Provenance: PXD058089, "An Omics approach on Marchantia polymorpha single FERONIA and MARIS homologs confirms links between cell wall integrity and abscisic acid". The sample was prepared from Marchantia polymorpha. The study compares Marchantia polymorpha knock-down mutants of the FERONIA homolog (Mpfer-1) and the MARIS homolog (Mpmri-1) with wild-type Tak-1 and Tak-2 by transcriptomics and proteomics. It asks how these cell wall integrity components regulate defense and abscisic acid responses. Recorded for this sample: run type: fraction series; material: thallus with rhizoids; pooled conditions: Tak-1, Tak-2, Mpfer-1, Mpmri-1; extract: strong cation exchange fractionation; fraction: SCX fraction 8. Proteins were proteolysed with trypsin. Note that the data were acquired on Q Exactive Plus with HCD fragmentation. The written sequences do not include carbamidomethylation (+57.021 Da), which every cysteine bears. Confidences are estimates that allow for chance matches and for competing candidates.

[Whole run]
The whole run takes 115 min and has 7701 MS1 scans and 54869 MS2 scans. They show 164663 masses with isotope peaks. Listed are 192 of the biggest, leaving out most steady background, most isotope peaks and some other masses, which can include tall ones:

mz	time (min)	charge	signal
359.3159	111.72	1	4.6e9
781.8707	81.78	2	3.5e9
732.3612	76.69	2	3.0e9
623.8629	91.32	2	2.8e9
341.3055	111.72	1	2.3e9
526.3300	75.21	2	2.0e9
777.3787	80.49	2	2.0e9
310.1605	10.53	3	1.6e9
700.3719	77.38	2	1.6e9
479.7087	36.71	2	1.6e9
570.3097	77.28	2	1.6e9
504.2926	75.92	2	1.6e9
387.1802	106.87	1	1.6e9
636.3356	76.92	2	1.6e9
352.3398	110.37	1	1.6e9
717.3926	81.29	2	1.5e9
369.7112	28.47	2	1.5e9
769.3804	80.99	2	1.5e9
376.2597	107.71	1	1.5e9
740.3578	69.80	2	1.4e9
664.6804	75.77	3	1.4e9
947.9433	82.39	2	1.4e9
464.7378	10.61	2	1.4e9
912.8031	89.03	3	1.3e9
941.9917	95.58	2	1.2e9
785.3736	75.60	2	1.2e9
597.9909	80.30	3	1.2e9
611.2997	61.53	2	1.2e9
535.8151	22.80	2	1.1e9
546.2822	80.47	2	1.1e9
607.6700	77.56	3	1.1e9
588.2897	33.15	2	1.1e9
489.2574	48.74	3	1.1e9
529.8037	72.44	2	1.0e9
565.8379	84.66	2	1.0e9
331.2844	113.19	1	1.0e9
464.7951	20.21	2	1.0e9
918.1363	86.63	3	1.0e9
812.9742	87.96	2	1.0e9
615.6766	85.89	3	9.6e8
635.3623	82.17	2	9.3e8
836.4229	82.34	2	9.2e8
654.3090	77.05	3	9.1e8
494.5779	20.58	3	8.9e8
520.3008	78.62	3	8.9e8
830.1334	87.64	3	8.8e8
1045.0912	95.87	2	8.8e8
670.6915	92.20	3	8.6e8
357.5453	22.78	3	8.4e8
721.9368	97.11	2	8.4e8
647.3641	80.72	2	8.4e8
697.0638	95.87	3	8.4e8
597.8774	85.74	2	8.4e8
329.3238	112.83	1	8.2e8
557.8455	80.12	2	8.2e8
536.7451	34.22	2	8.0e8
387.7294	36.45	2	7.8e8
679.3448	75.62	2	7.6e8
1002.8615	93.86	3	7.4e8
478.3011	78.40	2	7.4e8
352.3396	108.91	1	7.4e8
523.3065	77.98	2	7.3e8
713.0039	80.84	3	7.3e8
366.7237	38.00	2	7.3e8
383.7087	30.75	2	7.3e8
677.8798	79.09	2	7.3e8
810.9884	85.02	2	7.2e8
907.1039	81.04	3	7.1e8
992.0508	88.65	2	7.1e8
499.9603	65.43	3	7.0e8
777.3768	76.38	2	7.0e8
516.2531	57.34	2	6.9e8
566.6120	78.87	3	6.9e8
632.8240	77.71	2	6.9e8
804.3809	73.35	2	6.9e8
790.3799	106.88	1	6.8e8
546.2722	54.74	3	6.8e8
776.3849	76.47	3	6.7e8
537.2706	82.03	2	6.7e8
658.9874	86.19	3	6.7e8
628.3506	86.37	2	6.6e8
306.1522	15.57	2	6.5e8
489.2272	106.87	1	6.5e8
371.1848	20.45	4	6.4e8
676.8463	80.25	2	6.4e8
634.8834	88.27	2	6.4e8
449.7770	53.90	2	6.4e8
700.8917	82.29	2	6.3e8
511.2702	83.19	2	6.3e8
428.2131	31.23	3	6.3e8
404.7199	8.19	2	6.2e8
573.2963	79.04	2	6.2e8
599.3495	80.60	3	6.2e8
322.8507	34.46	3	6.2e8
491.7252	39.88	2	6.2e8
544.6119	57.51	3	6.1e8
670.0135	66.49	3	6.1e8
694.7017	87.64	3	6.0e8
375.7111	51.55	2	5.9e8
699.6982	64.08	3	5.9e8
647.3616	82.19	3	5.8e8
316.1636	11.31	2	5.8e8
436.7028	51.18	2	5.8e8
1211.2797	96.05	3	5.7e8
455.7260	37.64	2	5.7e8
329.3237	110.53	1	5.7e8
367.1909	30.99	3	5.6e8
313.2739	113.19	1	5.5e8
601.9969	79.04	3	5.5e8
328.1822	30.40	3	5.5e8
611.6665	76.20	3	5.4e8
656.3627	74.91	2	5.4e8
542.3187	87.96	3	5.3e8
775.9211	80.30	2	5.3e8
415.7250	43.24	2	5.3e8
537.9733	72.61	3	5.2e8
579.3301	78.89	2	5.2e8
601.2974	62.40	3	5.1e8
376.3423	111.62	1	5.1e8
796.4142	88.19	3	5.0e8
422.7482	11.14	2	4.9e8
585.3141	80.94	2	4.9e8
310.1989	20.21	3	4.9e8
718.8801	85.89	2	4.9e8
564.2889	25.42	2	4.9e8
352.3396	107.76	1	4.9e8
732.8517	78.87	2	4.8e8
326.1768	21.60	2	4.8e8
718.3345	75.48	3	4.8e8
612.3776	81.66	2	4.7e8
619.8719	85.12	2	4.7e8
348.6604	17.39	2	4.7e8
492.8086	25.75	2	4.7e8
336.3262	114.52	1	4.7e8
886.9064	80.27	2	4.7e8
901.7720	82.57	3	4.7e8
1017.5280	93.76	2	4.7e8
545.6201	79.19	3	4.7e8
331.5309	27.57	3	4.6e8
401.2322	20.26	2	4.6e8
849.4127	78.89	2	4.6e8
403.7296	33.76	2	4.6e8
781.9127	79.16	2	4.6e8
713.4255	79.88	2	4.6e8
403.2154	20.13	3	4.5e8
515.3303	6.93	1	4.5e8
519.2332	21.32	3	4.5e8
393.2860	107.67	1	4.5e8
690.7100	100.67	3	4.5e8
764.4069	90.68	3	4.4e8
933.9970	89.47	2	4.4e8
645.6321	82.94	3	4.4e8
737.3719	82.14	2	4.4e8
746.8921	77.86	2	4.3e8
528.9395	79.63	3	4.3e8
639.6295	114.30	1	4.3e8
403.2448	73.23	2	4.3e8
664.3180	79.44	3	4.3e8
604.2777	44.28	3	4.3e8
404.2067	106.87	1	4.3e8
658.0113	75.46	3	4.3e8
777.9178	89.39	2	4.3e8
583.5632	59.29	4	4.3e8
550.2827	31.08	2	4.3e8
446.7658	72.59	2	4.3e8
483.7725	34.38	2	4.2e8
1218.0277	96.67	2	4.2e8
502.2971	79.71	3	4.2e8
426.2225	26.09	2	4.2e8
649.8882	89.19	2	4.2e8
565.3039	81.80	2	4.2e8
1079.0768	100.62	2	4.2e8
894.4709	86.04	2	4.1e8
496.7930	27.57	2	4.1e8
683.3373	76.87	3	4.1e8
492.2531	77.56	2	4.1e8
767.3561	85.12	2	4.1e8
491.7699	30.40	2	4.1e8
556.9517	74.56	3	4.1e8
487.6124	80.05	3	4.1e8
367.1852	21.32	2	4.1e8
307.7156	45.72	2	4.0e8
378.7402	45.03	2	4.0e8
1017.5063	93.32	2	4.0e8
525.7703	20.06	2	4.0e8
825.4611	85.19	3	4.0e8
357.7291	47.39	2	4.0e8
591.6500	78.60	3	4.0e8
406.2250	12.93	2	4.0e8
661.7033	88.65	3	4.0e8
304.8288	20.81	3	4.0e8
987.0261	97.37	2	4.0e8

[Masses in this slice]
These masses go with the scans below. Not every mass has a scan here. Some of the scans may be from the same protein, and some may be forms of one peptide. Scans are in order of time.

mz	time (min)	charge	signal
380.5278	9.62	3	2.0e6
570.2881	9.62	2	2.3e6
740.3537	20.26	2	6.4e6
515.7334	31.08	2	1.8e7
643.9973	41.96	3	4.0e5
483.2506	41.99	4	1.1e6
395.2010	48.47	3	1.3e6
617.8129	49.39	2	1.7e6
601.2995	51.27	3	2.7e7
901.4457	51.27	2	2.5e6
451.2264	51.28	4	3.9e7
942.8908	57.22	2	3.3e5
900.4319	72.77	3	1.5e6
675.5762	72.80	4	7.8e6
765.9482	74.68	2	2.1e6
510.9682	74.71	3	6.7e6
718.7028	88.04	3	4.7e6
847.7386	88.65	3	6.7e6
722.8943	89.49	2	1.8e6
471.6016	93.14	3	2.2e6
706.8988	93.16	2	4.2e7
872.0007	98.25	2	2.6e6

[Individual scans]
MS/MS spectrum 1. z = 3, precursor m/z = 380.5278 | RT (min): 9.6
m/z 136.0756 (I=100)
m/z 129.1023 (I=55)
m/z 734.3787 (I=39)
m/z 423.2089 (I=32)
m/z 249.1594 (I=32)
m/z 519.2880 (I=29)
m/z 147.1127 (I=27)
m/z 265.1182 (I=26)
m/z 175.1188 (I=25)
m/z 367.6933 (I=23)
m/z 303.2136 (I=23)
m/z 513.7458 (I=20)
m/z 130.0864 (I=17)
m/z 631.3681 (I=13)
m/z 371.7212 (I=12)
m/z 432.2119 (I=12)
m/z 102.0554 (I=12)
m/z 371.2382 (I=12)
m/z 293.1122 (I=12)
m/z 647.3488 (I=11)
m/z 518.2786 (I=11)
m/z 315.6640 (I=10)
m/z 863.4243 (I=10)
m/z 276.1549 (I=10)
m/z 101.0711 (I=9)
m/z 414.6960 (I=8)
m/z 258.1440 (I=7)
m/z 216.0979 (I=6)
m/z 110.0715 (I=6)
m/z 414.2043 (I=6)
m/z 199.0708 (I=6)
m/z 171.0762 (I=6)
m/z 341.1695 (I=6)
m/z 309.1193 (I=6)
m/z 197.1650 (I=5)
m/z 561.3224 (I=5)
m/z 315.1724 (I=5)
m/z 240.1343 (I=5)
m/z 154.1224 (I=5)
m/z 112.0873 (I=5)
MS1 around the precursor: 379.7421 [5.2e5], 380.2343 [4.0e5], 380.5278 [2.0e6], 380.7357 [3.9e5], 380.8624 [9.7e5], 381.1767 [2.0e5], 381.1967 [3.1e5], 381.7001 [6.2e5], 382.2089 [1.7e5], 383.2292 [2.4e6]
Proposed peptide: LYESQSEKR
P(correct): 99%
Also possible: none close
Interpreted peaks: {"101.0711": "Imm-Q", "102.0554": "Imm-E", "112.0873": "Imm-R-NH3", "136.0756": "Imm-Y", "175.1188": "y1", "216.0979": "int SQ", "240.1343": "int EK-H2O", "249.1594": "a2", "258.1440": "int EK", "265.1182": "int YE-CO", "293.1122": "int YE", "303.2136": "y2", "315.1724": "y5-H2O^2", "315.6640": "y5-NH3^2", "367.6933": "y6^2", "423.2089": "y7-H2O^2", "432.2119": "y7^2", "513.7458": "y8^2", "519.2880": "y4", "647.3488": "y5", "734.3787": "y6", "863.4243": "y7"}

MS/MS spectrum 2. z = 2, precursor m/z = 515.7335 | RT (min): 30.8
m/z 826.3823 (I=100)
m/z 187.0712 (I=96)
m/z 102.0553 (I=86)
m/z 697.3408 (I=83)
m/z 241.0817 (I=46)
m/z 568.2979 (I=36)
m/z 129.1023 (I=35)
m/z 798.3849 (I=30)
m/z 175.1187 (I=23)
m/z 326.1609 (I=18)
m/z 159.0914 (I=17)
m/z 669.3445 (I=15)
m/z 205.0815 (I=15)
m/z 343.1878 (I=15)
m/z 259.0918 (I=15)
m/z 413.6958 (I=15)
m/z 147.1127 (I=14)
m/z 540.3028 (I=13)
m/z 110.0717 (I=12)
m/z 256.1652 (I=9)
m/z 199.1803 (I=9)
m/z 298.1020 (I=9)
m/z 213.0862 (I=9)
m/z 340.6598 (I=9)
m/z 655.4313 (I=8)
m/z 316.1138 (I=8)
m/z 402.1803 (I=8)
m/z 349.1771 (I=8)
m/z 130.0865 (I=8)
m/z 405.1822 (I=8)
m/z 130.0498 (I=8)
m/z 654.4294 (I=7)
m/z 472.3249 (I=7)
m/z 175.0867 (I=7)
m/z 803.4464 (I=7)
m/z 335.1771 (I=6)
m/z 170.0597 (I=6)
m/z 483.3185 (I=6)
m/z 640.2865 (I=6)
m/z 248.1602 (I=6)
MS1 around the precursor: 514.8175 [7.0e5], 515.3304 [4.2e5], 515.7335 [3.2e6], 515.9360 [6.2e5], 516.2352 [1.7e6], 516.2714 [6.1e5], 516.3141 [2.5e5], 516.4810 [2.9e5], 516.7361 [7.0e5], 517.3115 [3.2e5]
Proposed peptide: WRGPAEEEG
P(correct): 98%
Also possible: none close
Interpreted peaks: {"102.0553": "Imm-E", "159.0914": "Imm-W", "187.0712": "y2-H2O", "205.0815": "y2", "241.0817": "int EE-H2O", "259.0918": "int EE", "316.1138": "y3-H2O", "326.1609": "b2-NH3", "340.6598": "b6-NH3^2", "343.1878": "b2", "349.1771": "b6^2", "405.1822": "b7-NH3^2", "413.6958": "b7^2", "540.3028": "a5", "568.2979": "b5", "669.3445": "a6", "697.3408": "b6", "798.3849": "a7", "826.3823": "b7"}

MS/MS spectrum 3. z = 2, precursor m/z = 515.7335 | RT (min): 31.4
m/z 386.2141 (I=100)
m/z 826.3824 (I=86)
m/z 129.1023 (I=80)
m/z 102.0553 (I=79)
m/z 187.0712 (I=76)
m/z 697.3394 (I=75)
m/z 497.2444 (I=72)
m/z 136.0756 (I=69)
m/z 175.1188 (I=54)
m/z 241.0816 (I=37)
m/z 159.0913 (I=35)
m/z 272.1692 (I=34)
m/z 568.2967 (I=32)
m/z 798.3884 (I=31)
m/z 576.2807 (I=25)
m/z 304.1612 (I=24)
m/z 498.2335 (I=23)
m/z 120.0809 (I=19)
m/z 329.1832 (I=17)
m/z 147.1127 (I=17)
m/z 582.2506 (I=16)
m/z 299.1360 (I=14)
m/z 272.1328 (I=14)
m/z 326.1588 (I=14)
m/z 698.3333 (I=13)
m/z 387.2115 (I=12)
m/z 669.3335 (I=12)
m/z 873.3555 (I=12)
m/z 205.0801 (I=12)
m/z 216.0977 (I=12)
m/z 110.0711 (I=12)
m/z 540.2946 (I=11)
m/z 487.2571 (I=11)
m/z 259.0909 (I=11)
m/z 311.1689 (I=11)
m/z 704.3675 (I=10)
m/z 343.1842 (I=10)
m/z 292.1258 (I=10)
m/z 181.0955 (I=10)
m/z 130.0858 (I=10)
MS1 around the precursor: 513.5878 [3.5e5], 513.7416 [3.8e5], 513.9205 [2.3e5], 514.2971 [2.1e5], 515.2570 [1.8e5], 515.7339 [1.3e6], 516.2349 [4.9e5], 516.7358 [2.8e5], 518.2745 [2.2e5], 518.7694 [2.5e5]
The same precursor as scan 2. The peaks in common include scan 2's b2, b5, b6, b7 and y2.
Proposed peptide: WRGPAEEEG
P(correct): 95%
Also possible: none close
Interpreted peaks: {"102.0553": "Imm-E", "159.0913": "Imm-W", "187.0712": "y2-H2O", "205.0801": "y2", "326.1588": "b2-NH3", "343.1842": "b2", "568.2967": "b5", "697.3394": "b6", "798.3884": "a7", "826.3824": "b7"}

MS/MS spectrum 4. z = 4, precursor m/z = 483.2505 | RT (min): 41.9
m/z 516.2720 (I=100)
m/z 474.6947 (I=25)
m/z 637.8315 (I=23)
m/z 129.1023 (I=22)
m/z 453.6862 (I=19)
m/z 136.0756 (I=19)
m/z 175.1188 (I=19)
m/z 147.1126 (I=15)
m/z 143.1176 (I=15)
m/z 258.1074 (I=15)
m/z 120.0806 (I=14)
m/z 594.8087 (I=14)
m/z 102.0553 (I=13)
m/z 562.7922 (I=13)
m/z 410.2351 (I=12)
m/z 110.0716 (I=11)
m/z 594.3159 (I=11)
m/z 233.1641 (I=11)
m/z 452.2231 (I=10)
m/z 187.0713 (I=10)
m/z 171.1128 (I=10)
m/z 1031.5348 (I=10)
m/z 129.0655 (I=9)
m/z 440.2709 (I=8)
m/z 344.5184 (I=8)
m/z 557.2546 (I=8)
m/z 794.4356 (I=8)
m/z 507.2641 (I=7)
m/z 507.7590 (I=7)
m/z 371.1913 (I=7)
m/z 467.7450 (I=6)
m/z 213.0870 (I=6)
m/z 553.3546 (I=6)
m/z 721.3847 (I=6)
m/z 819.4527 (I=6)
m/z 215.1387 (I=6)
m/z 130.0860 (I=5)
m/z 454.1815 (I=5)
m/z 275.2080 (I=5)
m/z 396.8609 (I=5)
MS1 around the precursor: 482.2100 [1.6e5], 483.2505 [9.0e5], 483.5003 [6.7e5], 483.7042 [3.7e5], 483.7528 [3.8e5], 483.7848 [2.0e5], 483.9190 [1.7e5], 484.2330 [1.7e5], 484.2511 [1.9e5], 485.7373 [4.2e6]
Proposed peptide: AGEIGEVSGVPDEHLHRK
P(correct): 99%
Also possible: none close
Interpreted peaks: {"102.0553": "Imm-E", "110.0716": "Imm-H", "129.0655": "b2", "129.1023": "y1-H2O", "130.0860": "y1-NH3", "143.1176": "int IG-CO", "147.1126": "y1", "171.1128": "int IG", "187.0713": "int GE", "213.0870": "int PD", "258.1074": "b3", "344.5184": "y8^3", "371.1913": "b4", "410.2351": "y6^2", "440.2709": "y3", "467.7450": "y7^2", "507.2641": "y8-H2O^2", "507.7590": "y8-NH3^2", "516.2720": "y8^2", "553.3546": "y4", "557.2546": "b6", "594.3159": "y10^2", "637.8315": "y11^2", "819.4527": "y6", "1031.5348": "y8"}

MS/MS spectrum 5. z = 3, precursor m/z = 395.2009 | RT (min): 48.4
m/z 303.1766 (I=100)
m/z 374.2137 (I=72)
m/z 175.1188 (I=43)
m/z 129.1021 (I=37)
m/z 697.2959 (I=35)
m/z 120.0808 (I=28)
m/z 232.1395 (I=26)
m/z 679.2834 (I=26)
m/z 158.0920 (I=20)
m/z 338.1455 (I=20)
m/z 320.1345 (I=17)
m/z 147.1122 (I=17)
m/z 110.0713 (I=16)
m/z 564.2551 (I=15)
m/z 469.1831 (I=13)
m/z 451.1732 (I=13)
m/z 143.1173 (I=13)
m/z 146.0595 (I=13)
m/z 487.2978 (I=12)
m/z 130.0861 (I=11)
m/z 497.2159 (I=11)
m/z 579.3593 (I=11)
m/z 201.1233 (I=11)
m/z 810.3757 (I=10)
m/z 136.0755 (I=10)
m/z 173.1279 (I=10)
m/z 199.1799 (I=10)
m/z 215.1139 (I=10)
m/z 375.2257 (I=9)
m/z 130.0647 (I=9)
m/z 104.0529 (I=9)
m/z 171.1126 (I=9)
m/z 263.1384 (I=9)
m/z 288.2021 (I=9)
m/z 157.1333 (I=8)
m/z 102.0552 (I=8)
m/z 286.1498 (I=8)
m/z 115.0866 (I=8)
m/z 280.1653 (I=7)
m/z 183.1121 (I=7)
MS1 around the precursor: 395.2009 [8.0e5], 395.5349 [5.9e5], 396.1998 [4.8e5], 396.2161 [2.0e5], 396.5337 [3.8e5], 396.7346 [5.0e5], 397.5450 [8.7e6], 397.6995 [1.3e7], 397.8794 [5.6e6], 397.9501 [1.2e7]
Proposed peptide: EAHMIDLAAGR
P(correct): 99%
Also possible: none close
Interpreted peaks: {"102.0552": "a1", "104.0529": "Imm-M", "110.0713": "Imm-H", "158.0920": "y1-NH3", "175.1188": "y1", "215.1139": "y2-NH3", "232.1395": "y2", "286.1498": "y3-NH3", "303.1766": "y3", "320.1345": "b3-H2O", "338.1455": "b3", "374.2137": "y4", "451.1732": "b4-H2O", "469.1831": "b4", "487.2978": "y5", "497.2159": "int HMID", "564.2551": "b5-H2O", "679.2834": "b6-H2O", "697.2959": "b6", "810.3757": "b7"}

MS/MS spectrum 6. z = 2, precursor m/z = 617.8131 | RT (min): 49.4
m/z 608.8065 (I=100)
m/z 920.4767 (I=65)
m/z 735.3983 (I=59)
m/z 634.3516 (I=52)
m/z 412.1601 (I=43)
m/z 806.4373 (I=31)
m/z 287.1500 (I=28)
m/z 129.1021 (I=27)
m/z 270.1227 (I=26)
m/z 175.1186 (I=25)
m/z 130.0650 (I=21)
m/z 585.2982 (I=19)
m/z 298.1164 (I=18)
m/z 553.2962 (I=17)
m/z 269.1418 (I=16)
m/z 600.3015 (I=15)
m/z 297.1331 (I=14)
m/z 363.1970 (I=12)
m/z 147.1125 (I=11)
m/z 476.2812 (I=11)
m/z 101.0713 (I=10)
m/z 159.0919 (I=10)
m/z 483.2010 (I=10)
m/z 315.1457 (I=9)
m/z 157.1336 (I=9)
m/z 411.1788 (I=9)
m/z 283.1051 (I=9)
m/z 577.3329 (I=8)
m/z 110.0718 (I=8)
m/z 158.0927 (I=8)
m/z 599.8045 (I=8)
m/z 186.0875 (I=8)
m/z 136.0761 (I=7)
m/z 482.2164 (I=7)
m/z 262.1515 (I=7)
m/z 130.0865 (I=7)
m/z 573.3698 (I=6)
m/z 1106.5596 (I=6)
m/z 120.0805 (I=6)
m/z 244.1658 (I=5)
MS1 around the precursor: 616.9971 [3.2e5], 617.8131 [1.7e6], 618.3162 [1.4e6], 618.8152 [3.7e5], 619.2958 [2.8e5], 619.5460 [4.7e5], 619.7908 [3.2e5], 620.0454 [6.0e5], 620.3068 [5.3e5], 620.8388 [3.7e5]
Proposed peptide: QWNATGTLTSR
P(correct): 99%
Also possible: none close
Interpreted peaks: {"101.0713": "a1", "158.0927": "y1-NH3", "159.0919": "Imm-W", "175.1186": "y1", "186.0875": "int NA", "262.1515": "y2", "287.1500": "a2", "297.1331": "b2-H2O", "298.1164": "b2-NH3", "315.1457": "b2", "363.1970": "y3", "411.1788": "b3-H2O", "412.1601": "b3-NH3", "476.2812": "y4", "482.2164": "b4-H2O", "483.2010": "b4-NH3", "577.3329": "y5", "608.8065": "p-H2O^2", "634.3516": "y6", "735.3983": "y7", "806.4373": "y8", "920.4767": "y9", "1106.5596": "y10"}

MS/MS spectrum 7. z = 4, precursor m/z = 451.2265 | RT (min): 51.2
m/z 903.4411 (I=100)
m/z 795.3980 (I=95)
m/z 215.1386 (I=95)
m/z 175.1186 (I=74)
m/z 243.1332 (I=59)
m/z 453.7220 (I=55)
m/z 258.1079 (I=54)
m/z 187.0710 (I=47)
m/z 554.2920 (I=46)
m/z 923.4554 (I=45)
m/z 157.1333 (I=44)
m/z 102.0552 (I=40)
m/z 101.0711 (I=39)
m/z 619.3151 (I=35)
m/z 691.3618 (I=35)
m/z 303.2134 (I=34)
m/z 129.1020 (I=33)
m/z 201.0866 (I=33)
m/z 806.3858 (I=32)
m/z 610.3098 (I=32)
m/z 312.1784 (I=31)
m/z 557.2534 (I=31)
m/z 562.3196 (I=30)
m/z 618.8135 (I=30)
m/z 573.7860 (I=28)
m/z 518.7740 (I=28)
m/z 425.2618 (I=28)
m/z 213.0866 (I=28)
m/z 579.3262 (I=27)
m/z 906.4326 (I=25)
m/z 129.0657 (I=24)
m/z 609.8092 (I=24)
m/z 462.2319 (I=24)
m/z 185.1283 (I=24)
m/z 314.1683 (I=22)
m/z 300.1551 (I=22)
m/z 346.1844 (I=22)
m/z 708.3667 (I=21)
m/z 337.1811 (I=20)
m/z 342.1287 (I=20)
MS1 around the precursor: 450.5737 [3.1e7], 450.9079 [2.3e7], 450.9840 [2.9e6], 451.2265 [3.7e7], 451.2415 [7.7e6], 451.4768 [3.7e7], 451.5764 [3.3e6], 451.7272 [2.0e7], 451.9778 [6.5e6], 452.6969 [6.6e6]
Against scan 4, the neutral mass is about 128.10 Da lighter. The peaks in common include scan 4's b2, b3 and b6. Moved by the same mass, divided by the ion's charge: that scan's y3 to 312.1784 (y2 here), y4 to 425.2618 (y3 here), y6 to 691.3618 (y5 here), y6^2 to 346.1844 (y5^2 here), y8 to 903.4411 (y7 here).
Proposed peptide: AGEIGEVSGVPDEHLHR
P(correct): 99%
Also possible: none close
Interpreted peaks: {"101.0711": "a2", "102.0552": "Imm-E", "129.0657": "b2", "175.1186": "y1", "258.1079": "b3", "300.1551": "int GEI", "312.1784": "y2", "337.1811": "y5-H2O^2", "342.1287": "int PDE", "346.1844": "y5^2", "425.2618": "y3", "557.2534": "b6", "562.3196": "y4", "573.7860": "y10^2", "691.3618": "y5", "806.3858": "y6", "903.4411": "y7"}
Probably mixed in: IEALQSEFEKR, charge 3, m/z 450.57; its peaks: b2 243.1332, y2 303.2134, b3 314.1683, y4 579.3262, y5 708.3667, y6 795.3980, y7 923.4554

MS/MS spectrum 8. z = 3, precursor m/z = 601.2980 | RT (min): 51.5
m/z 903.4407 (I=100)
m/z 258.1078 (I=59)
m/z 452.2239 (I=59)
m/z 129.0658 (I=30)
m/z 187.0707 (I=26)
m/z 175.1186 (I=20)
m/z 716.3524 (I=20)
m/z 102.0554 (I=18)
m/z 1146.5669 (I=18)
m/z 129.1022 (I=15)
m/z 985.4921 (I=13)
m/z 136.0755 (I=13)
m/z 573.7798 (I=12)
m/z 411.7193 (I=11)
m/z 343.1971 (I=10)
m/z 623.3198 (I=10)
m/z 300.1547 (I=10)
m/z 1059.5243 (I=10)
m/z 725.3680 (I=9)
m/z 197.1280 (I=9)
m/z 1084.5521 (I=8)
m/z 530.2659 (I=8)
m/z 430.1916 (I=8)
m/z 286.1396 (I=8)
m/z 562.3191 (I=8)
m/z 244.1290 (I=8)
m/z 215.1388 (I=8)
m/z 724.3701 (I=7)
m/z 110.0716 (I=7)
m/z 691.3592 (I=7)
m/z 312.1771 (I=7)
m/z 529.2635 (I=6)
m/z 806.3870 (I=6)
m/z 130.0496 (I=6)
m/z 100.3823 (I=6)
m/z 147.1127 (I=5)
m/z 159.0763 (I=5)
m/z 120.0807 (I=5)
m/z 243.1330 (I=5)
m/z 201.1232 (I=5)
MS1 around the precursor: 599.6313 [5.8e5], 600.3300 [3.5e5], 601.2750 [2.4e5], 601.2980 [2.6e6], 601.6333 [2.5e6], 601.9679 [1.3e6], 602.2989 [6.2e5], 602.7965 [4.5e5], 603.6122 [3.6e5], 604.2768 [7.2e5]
The same neutral mass as scan 7, in a different charge state and at about the same time. Recurring here: that scan's b3, y1, y2, y4, y5, y6, y7 and y10^2.
Proposed peptide: AGEIGEVSGVPDEHLHR
P(correct): 99%
Also possible: none close
Interpreted peaks: {"102.0554": "Imm-E", "110.0716": "Imm-H", "129.0658": "b2", "159.0763": "int GE-CO", "175.1186": "y1", "187.0707": "int GE", "197.1280": "int VP", "215.1388": "int EI-CO", "243.1330": "int EI", "244.1290": "int VSG", "258.1078": "b3", "286.1396": "int GEV", "300.1547": "int GEI", "312.1771": "y2", "343.1971": "int VSGV", "452.2239": "y7^2", "530.2659": "y9^2", "562.3191": "y4", "573.7798": "y10^2", "623.3198": "y11^2", "691.3592": "y5", "716.3524": "y13^2", "806.3870": "y6", "903.4407": "y7", "985.4921": "y8-NH3", "1059.5243": "y9", "1146.5669": "y10"}

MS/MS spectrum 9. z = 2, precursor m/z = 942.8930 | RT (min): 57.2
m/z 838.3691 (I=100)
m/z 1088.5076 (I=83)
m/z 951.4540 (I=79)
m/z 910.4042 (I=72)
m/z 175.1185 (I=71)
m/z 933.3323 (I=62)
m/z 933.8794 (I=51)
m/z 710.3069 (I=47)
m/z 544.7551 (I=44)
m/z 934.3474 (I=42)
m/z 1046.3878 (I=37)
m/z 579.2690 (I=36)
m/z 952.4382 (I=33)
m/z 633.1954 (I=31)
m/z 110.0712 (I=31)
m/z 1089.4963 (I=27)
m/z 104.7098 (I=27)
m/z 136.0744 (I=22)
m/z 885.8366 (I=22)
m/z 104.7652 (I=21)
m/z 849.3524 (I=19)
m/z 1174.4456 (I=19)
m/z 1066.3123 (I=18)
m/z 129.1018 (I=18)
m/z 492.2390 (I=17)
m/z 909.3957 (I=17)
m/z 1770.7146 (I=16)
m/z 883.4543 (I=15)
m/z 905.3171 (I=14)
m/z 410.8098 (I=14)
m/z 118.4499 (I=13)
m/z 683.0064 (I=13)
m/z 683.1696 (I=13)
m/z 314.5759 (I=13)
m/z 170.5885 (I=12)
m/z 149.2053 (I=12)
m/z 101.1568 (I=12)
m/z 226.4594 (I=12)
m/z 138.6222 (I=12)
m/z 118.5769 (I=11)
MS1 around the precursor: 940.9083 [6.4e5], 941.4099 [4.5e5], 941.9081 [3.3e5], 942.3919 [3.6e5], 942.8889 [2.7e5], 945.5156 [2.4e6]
Proposed peptide: unknown

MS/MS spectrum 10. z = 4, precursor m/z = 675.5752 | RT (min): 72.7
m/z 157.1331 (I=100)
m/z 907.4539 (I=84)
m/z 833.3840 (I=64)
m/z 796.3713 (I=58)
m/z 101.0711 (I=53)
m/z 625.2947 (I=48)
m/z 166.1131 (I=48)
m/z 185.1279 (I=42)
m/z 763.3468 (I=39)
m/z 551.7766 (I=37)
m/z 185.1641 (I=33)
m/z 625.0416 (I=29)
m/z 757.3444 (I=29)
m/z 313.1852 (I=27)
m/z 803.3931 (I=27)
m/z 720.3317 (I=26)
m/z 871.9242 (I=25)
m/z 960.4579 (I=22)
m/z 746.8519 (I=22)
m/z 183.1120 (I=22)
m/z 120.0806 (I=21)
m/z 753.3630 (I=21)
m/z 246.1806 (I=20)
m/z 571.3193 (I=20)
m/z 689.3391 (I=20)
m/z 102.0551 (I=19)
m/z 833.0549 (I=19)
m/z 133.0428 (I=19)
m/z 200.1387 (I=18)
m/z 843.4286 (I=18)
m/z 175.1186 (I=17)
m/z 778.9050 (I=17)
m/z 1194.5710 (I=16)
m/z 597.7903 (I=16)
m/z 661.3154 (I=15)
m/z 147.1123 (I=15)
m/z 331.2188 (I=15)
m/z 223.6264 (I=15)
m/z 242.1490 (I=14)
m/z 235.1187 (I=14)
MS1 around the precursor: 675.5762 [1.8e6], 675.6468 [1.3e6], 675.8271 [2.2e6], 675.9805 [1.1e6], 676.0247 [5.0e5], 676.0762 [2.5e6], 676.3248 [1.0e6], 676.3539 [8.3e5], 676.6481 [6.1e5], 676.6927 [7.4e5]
Proposed peptide: ALQVECQQHLDQFPTTLEDDRR
P(correct): 99%
Also possible: none close
Interpreted peaks: {"101.0711": "Imm-Q", "102.0551": "Imm-E", "120.0806": "Imm-F", "133.0428": "Imm-C(cam)", "157.1331": "a2", "166.1131": "y2^2", "175.1186": "y1", "185.1279": "b2", "223.6264": "y3^2", "242.1490": "int LQ", "313.1852": "b3", "331.2188": "y2", "551.7766": "y9^2", "689.3391": "y11^2", "720.3317": "y17^3", "746.8519": "y12^2", "763.3468": "y18^3", "796.3713": "y19^3", "803.3931": "y6", "871.9242": "y14^2"}

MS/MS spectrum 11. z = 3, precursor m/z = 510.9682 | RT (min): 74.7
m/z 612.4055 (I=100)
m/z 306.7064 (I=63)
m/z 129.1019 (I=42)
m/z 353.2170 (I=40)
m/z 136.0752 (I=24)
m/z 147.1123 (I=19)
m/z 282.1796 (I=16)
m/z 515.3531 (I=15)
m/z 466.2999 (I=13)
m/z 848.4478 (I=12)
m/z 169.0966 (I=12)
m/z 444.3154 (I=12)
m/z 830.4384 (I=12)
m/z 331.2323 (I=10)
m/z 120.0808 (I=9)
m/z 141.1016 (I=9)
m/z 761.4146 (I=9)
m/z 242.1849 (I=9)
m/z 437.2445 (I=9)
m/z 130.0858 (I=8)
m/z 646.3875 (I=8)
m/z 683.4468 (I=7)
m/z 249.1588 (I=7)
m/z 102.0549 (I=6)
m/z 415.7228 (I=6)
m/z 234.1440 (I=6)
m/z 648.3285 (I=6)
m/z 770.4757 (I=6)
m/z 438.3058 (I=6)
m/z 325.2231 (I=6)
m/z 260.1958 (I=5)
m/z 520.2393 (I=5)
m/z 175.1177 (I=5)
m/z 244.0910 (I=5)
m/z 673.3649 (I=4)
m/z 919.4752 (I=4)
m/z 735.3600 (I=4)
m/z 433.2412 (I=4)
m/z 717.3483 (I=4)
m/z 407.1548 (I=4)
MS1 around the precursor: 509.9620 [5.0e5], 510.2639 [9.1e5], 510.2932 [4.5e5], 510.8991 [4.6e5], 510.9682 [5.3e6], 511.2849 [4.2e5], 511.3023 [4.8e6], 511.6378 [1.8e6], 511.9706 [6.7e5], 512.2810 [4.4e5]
Proposed peptide: LKLYGADSAPALAIK
P(correct): 99%
Also possible: none close
Interpreted peaks: {"129.1019": "y1-H2O", "130.0858": "y1-NH3", "136.0752": "Imm-Y", "141.1016": "int AP-CO", "147.1123": "y1", "169.0966": "int AP", "242.1849": "b2", "244.0910": "int GAD", "260.1958": "y2", "282.1796": "int PAL", "306.7064": "y6^2", "331.2323": "y3", "353.2170": "int APAL", "407.1548": "int YGAD", "415.7228": "b8-H2O^2", "444.3154": "y4", "466.2999": "int PALAI", "515.3531": "y5", "612.4055": "y6", "646.3875": "b6", "683.4468": "y7", "761.4146": "b7", "770.4757": "y8", "830.4384": "b8-H2O", "848.4478": "b8"}

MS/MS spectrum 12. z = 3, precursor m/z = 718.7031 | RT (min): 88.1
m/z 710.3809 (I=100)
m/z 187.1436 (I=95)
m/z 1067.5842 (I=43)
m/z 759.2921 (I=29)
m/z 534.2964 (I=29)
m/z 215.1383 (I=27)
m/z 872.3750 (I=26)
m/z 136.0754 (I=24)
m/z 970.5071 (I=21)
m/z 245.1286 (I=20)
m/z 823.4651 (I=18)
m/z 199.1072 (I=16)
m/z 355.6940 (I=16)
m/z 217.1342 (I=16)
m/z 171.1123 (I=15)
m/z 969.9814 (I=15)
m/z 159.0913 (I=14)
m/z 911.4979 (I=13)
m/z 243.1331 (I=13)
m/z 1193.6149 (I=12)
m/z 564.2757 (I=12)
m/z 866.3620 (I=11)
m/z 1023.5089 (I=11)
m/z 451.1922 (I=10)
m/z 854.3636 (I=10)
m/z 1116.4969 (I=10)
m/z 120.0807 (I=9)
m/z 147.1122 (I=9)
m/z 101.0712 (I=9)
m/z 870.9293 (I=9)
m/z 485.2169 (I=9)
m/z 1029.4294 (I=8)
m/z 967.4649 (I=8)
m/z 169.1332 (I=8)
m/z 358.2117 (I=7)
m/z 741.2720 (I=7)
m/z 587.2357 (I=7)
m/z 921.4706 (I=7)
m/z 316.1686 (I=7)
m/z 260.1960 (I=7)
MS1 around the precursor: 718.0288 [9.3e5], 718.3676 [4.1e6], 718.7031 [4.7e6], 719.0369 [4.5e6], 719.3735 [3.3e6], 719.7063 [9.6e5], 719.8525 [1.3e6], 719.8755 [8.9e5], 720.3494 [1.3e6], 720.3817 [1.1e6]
Proposed peptide: TLPTWSDGDLPFLPSHEIK picked at isotope +1
P(correct): 90%
Also possible: none close
Interpreted peaks: {"120.0807": "Imm-F", "147.1122": "y1", "159.0913": "Imm-W", "171.1123": "int PT-CO", "187.1436": "a2", "199.1072": "int PT", "215.1383": "b2", "217.1342": "int PF-CO", "243.1331": "int EI", "245.1286": "int PF", "260.1960": "y2", "355.6940": "y6^2", "358.2117": "int LPF", "451.1922": "int PSHE", "534.2964": "y9^2", "564.2757": "int PSHEI", "710.3809": "y6", "823.4651": "y7", "870.9293": "y15^2", "969.9814": "y17^2", "1067.5842": "y9"}

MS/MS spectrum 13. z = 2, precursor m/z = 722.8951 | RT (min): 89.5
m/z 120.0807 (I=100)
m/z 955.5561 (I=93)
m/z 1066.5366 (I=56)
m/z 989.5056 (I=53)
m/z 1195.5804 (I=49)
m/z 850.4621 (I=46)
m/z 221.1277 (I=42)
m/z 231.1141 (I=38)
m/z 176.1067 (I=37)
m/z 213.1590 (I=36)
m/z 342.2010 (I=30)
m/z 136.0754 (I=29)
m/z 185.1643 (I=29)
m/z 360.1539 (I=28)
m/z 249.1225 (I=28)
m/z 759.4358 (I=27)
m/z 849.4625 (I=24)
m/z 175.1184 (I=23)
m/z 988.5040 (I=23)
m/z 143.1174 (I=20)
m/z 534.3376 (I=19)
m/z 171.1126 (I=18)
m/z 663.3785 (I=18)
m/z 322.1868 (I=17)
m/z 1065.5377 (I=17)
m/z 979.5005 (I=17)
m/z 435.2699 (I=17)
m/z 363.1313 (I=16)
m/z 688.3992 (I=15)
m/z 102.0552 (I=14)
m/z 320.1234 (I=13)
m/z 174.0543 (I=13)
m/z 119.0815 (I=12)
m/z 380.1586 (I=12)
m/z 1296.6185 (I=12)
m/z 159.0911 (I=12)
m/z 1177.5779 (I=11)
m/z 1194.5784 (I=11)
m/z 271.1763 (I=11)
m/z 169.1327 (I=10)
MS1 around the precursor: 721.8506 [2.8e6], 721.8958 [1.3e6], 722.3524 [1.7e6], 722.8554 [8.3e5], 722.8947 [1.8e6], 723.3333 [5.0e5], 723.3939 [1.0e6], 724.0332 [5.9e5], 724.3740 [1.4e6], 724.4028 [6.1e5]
Proposed peptide: GLTW[Dioxidation]PVAALSELR
P(correct): 40%
Also possible: none close
Interpreted peaks: {"102.0552": "Imm-E", "143.1174": "a2", "159.0911": "Imm-W", "171.1126": "b2", "175.1184": "y1", "271.1763": "y2-NH3", "688.3992": "y6", "759.4358": "y7", "955.5561": "y9"}

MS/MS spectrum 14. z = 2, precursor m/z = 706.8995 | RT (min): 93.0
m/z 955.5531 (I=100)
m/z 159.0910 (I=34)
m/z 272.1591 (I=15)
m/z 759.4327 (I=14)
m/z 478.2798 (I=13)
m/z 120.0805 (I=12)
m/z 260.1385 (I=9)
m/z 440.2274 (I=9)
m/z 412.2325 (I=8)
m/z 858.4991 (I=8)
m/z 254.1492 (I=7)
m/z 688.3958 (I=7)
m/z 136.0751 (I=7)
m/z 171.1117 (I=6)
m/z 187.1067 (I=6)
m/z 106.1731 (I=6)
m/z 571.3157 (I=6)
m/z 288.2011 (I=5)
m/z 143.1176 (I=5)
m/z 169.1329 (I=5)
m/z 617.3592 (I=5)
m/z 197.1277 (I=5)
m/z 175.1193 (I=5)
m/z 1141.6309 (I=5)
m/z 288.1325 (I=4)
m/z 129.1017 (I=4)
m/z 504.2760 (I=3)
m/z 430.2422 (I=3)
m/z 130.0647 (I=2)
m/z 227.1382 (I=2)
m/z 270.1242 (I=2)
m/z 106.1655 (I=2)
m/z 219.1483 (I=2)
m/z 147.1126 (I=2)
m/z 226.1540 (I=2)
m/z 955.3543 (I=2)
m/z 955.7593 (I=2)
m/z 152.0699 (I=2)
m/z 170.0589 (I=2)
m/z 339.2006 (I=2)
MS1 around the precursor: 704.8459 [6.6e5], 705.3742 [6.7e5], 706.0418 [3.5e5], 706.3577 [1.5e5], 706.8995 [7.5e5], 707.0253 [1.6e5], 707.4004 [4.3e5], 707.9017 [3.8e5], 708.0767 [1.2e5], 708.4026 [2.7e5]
Proposed peptide: GLTWPVAALSELR
P(correct): 99%
Also possible: none close
Interpreted peaks: {"143.1176": "a2", "159.0910": "Imm-W", "169.1329": "int PV-CO", "171.1117": "b2", "175.1193": "y1", "197.1277": "int PV", "254.1492": "b3-H2O", "260.1385": "int TW-CO", "270.1242": "int TW-H2O", "272.1591": "b3", "288.1325": "int TW", "288.2011": "y2", "339.2006": "int PVAA", "440.2274": "b4-H2O", "478.2798": "y9^2", "504.2760": "y4", "571.3157": "y10^2", "617.3592": "y5", "688.3958": "y6", "759.4327": "y7", "858.4991": "y8", "955.5531": "y9", "1141.6309": "y10"}

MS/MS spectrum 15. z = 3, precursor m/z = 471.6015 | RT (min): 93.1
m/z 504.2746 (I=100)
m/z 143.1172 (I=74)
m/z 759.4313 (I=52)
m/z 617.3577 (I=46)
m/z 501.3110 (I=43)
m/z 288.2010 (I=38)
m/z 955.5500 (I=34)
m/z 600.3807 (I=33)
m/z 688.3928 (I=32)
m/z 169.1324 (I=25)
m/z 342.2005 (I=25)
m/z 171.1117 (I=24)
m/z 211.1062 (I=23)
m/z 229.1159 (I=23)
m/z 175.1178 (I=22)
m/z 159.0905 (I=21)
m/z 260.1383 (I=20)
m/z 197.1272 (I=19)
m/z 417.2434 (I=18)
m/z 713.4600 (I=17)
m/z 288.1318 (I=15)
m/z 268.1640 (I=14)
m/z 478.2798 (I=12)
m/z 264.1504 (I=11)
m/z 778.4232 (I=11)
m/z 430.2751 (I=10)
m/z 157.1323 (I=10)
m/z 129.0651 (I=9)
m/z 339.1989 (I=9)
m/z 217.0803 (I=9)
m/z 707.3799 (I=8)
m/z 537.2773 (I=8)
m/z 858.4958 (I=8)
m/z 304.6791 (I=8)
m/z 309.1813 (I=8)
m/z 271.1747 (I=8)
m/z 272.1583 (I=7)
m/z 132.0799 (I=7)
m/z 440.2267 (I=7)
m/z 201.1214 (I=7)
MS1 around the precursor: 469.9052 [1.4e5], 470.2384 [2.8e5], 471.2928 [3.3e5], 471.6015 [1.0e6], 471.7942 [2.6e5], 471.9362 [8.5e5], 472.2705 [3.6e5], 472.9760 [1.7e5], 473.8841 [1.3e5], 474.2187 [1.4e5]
Same neutral mass as scan 14, in a different charge state and at about the same time. Shared peaks include that scan's y2, y4, y5, y6, y7, y8, y9 and y9^2.
Proposed peptide: GLTWPVAALSELR
P(correct): 99%
Also possible: none close
Interpreted peaks: {"143.1172": "a2", "159.0905": "Imm-W", "169.1324": "int PV-CO", "171.1117": "b2", "175.1178": "y1", "197.1272": "int PV", "201.1214": "int LS", "217.0803": "int SE", "260.1383": "int TW-CO", "268.1640": "int PVA", "271.1747": "y2-NH3", "272.1583": "b3", "288.1318": "int TW", "288.2010": "y2", "309.1813": "y5^2", "339.1989": "int PVAA", "417.2434": "y3", "440.2267": "b4-H2O", "478.2798": "y9^2", "504.2746": "y4", "537.2773": "b5-H2O", "617.3577": "y5", "688.3928": "y6", "707.3799": "b7-H2O", "759.4313": "y7", "778.4232": "b8-H2O", "858.4958": "y8", "955.5500": "y9"}

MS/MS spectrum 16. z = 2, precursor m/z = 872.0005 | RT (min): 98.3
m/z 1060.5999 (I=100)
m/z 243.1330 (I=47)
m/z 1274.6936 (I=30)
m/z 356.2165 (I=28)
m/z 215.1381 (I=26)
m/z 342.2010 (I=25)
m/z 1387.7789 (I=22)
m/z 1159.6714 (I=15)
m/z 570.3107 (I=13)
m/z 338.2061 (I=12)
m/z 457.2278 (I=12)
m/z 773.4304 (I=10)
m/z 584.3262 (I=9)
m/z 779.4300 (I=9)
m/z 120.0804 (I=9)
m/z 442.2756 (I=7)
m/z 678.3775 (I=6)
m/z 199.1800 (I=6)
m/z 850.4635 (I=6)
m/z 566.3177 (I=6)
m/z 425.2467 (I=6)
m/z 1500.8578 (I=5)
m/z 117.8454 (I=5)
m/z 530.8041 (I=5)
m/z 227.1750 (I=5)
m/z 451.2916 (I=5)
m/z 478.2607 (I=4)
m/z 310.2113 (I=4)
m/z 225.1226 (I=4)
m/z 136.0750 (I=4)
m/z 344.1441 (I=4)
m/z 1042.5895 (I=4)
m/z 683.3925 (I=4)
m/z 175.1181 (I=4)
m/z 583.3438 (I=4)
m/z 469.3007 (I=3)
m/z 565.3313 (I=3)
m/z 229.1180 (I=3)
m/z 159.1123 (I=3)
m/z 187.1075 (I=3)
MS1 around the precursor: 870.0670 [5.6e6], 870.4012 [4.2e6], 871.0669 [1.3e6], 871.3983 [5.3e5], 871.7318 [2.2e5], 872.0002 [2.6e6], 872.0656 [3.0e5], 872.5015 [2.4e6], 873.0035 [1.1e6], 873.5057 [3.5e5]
Proposed peptide: EIIIDVPLATSLLW[Dioxidation]K
P(correct): 90%
Also possible: none close
Interpreted peaks: {"199.1800": "int II-CO", "215.1381": "a2", "225.1226": "b2-H2O", "227.1750": "int II", "229.1180": "int ID", "243.1330": "b2", "310.2113": "int VPL", "338.2061": "b3-H2O", "342.2010": "int IID", "356.2165": "b3", "451.2916": "b4-H2O", "469.3007": "b4", "478.2607": "y3", "530.8041": "y9^2", "566.3177": "b5-H2O", "583.3438": "int PLATSL", "584.3262": "b5", "678.3775": "y5", "683.3925": "b6", "779.4300": "y6", "850.4635": "y7", "1042.5895": "y9-H2O", "1060.5999": "y9", "1159.6714": "y10", "1274.6936": "y11", "1387.7789": "y12", "1500.8578": "y13"}

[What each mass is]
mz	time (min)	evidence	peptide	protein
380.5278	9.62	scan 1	LYESQSEKR	SET domain-containing protein (A0AAF6BY81)
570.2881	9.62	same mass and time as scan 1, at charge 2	LYESQSEKR	SET domain-containing protein (A0AAF6BY81)
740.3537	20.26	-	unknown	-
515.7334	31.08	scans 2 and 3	WRGPAEEEG	NADH dehydrogenase [ubiquinone] iron-sulfur protein 4, mitochondrial (A0A176WIV5)
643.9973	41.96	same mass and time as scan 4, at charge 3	AGEIGEVSGVPDEHLHRK	NADH dehydrogenase [ubiquinone] iron-sulfur protein 4, mitochondrial (A0A176WIV5)
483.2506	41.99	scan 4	AGEIGEVSGVPDEHLHRK	NADH dehydrogenase [ubiquinone] iron-sulfur protein 4, mitochondrial (A0A176WIV5)
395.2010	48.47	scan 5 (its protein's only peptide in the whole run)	EAHMIDLAAGR	F-box domain-containing protein (A0A176VSF9) (rests on one peptide)
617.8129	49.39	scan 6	QWNATGTLTSR	SET domain-containing protein (A0AAF6BY81)
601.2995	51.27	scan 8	AGEIGEVSGVPDEHLHR	NADH dehydrogenase [ubiquinone] iron-sulfur protein 4, mitochondrial (A0A176WIV5)
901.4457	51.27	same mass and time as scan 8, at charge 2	AGEIGEVSGVPDEHLHR	NADH dehydrogenase [ubiquinone] iron-sulfur protein 4, mitochondrial (A0A176WIV5)
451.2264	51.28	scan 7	AGEIGEVSGVPDEHLHR	NADH dehydrogenase [ubiquinone] iron-sulfur protein 4, mitochondrial (A0A176WIV5)
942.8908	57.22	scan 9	unknown	-
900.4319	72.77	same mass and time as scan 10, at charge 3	ALQVECQQHLDQFPTTLEDDRR	SET domain-containing protein (A0AAF6BY81)
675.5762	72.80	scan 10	ALQVECQQHLDQFPTTLEDDRR	SET domain-containing protein (A0AAF6BY81)
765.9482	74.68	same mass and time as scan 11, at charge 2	LKLYGADSAPALAIK	Photosystem I reaction center subunit III (A0A176VMU7)
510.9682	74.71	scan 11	LKLYGADSAPALAIK	Photosystem I reaction center subunit III (A0A176VMU7)
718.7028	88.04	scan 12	TLPTWSDGDLPFLPSHEIK picked at isotope +1	SET domain-containing protein (A0AAF6BY81)
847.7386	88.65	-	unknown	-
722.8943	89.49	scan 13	GLTW[Dioxidation]PVAALSELR (only a guess)	Photosystem I reaction center subunit III (A0A176VMU7), if the peptide is right
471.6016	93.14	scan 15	GLTWPVAALSELR	Photosystem I reaction center subunit III (A0A176VMU7)
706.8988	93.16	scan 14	GLTWPVAALSELR	Photosystem I reaction center subunit III (A0A176VMU7)
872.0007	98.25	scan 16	EIIIDVPLATSLLW[Dioxidation]K	Photosystem I reaction center subunit III (A0A176VMU7)

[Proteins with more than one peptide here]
- Scans 1, 6, 10 and 12: 4 peptides of SET domain-containing protein (Mp_7g10810, A0AAF6BY81). These scans cover residues 75-85, 421-439 and 443-473 of its 507 residues.
- Scans 2, 3, 4, 7 and 8: 3 peptides of NADH dehydrogenase [ubiquinone] iron-sulfur protein 4, mitochondrial (AXG93_1865s1230, A0A176WIV5). These scans cover residues 44-61 and 154-162 of its 162 residues.
- Scans 11, 14, 15 and 16: 3 peptides of Photosystem I reaction center subunit III (AXG93_3661s1310, A0A176VMU7). These scans cover residues 148-162 and 237-264 of its 280 residues. Scan 13 may belong here too.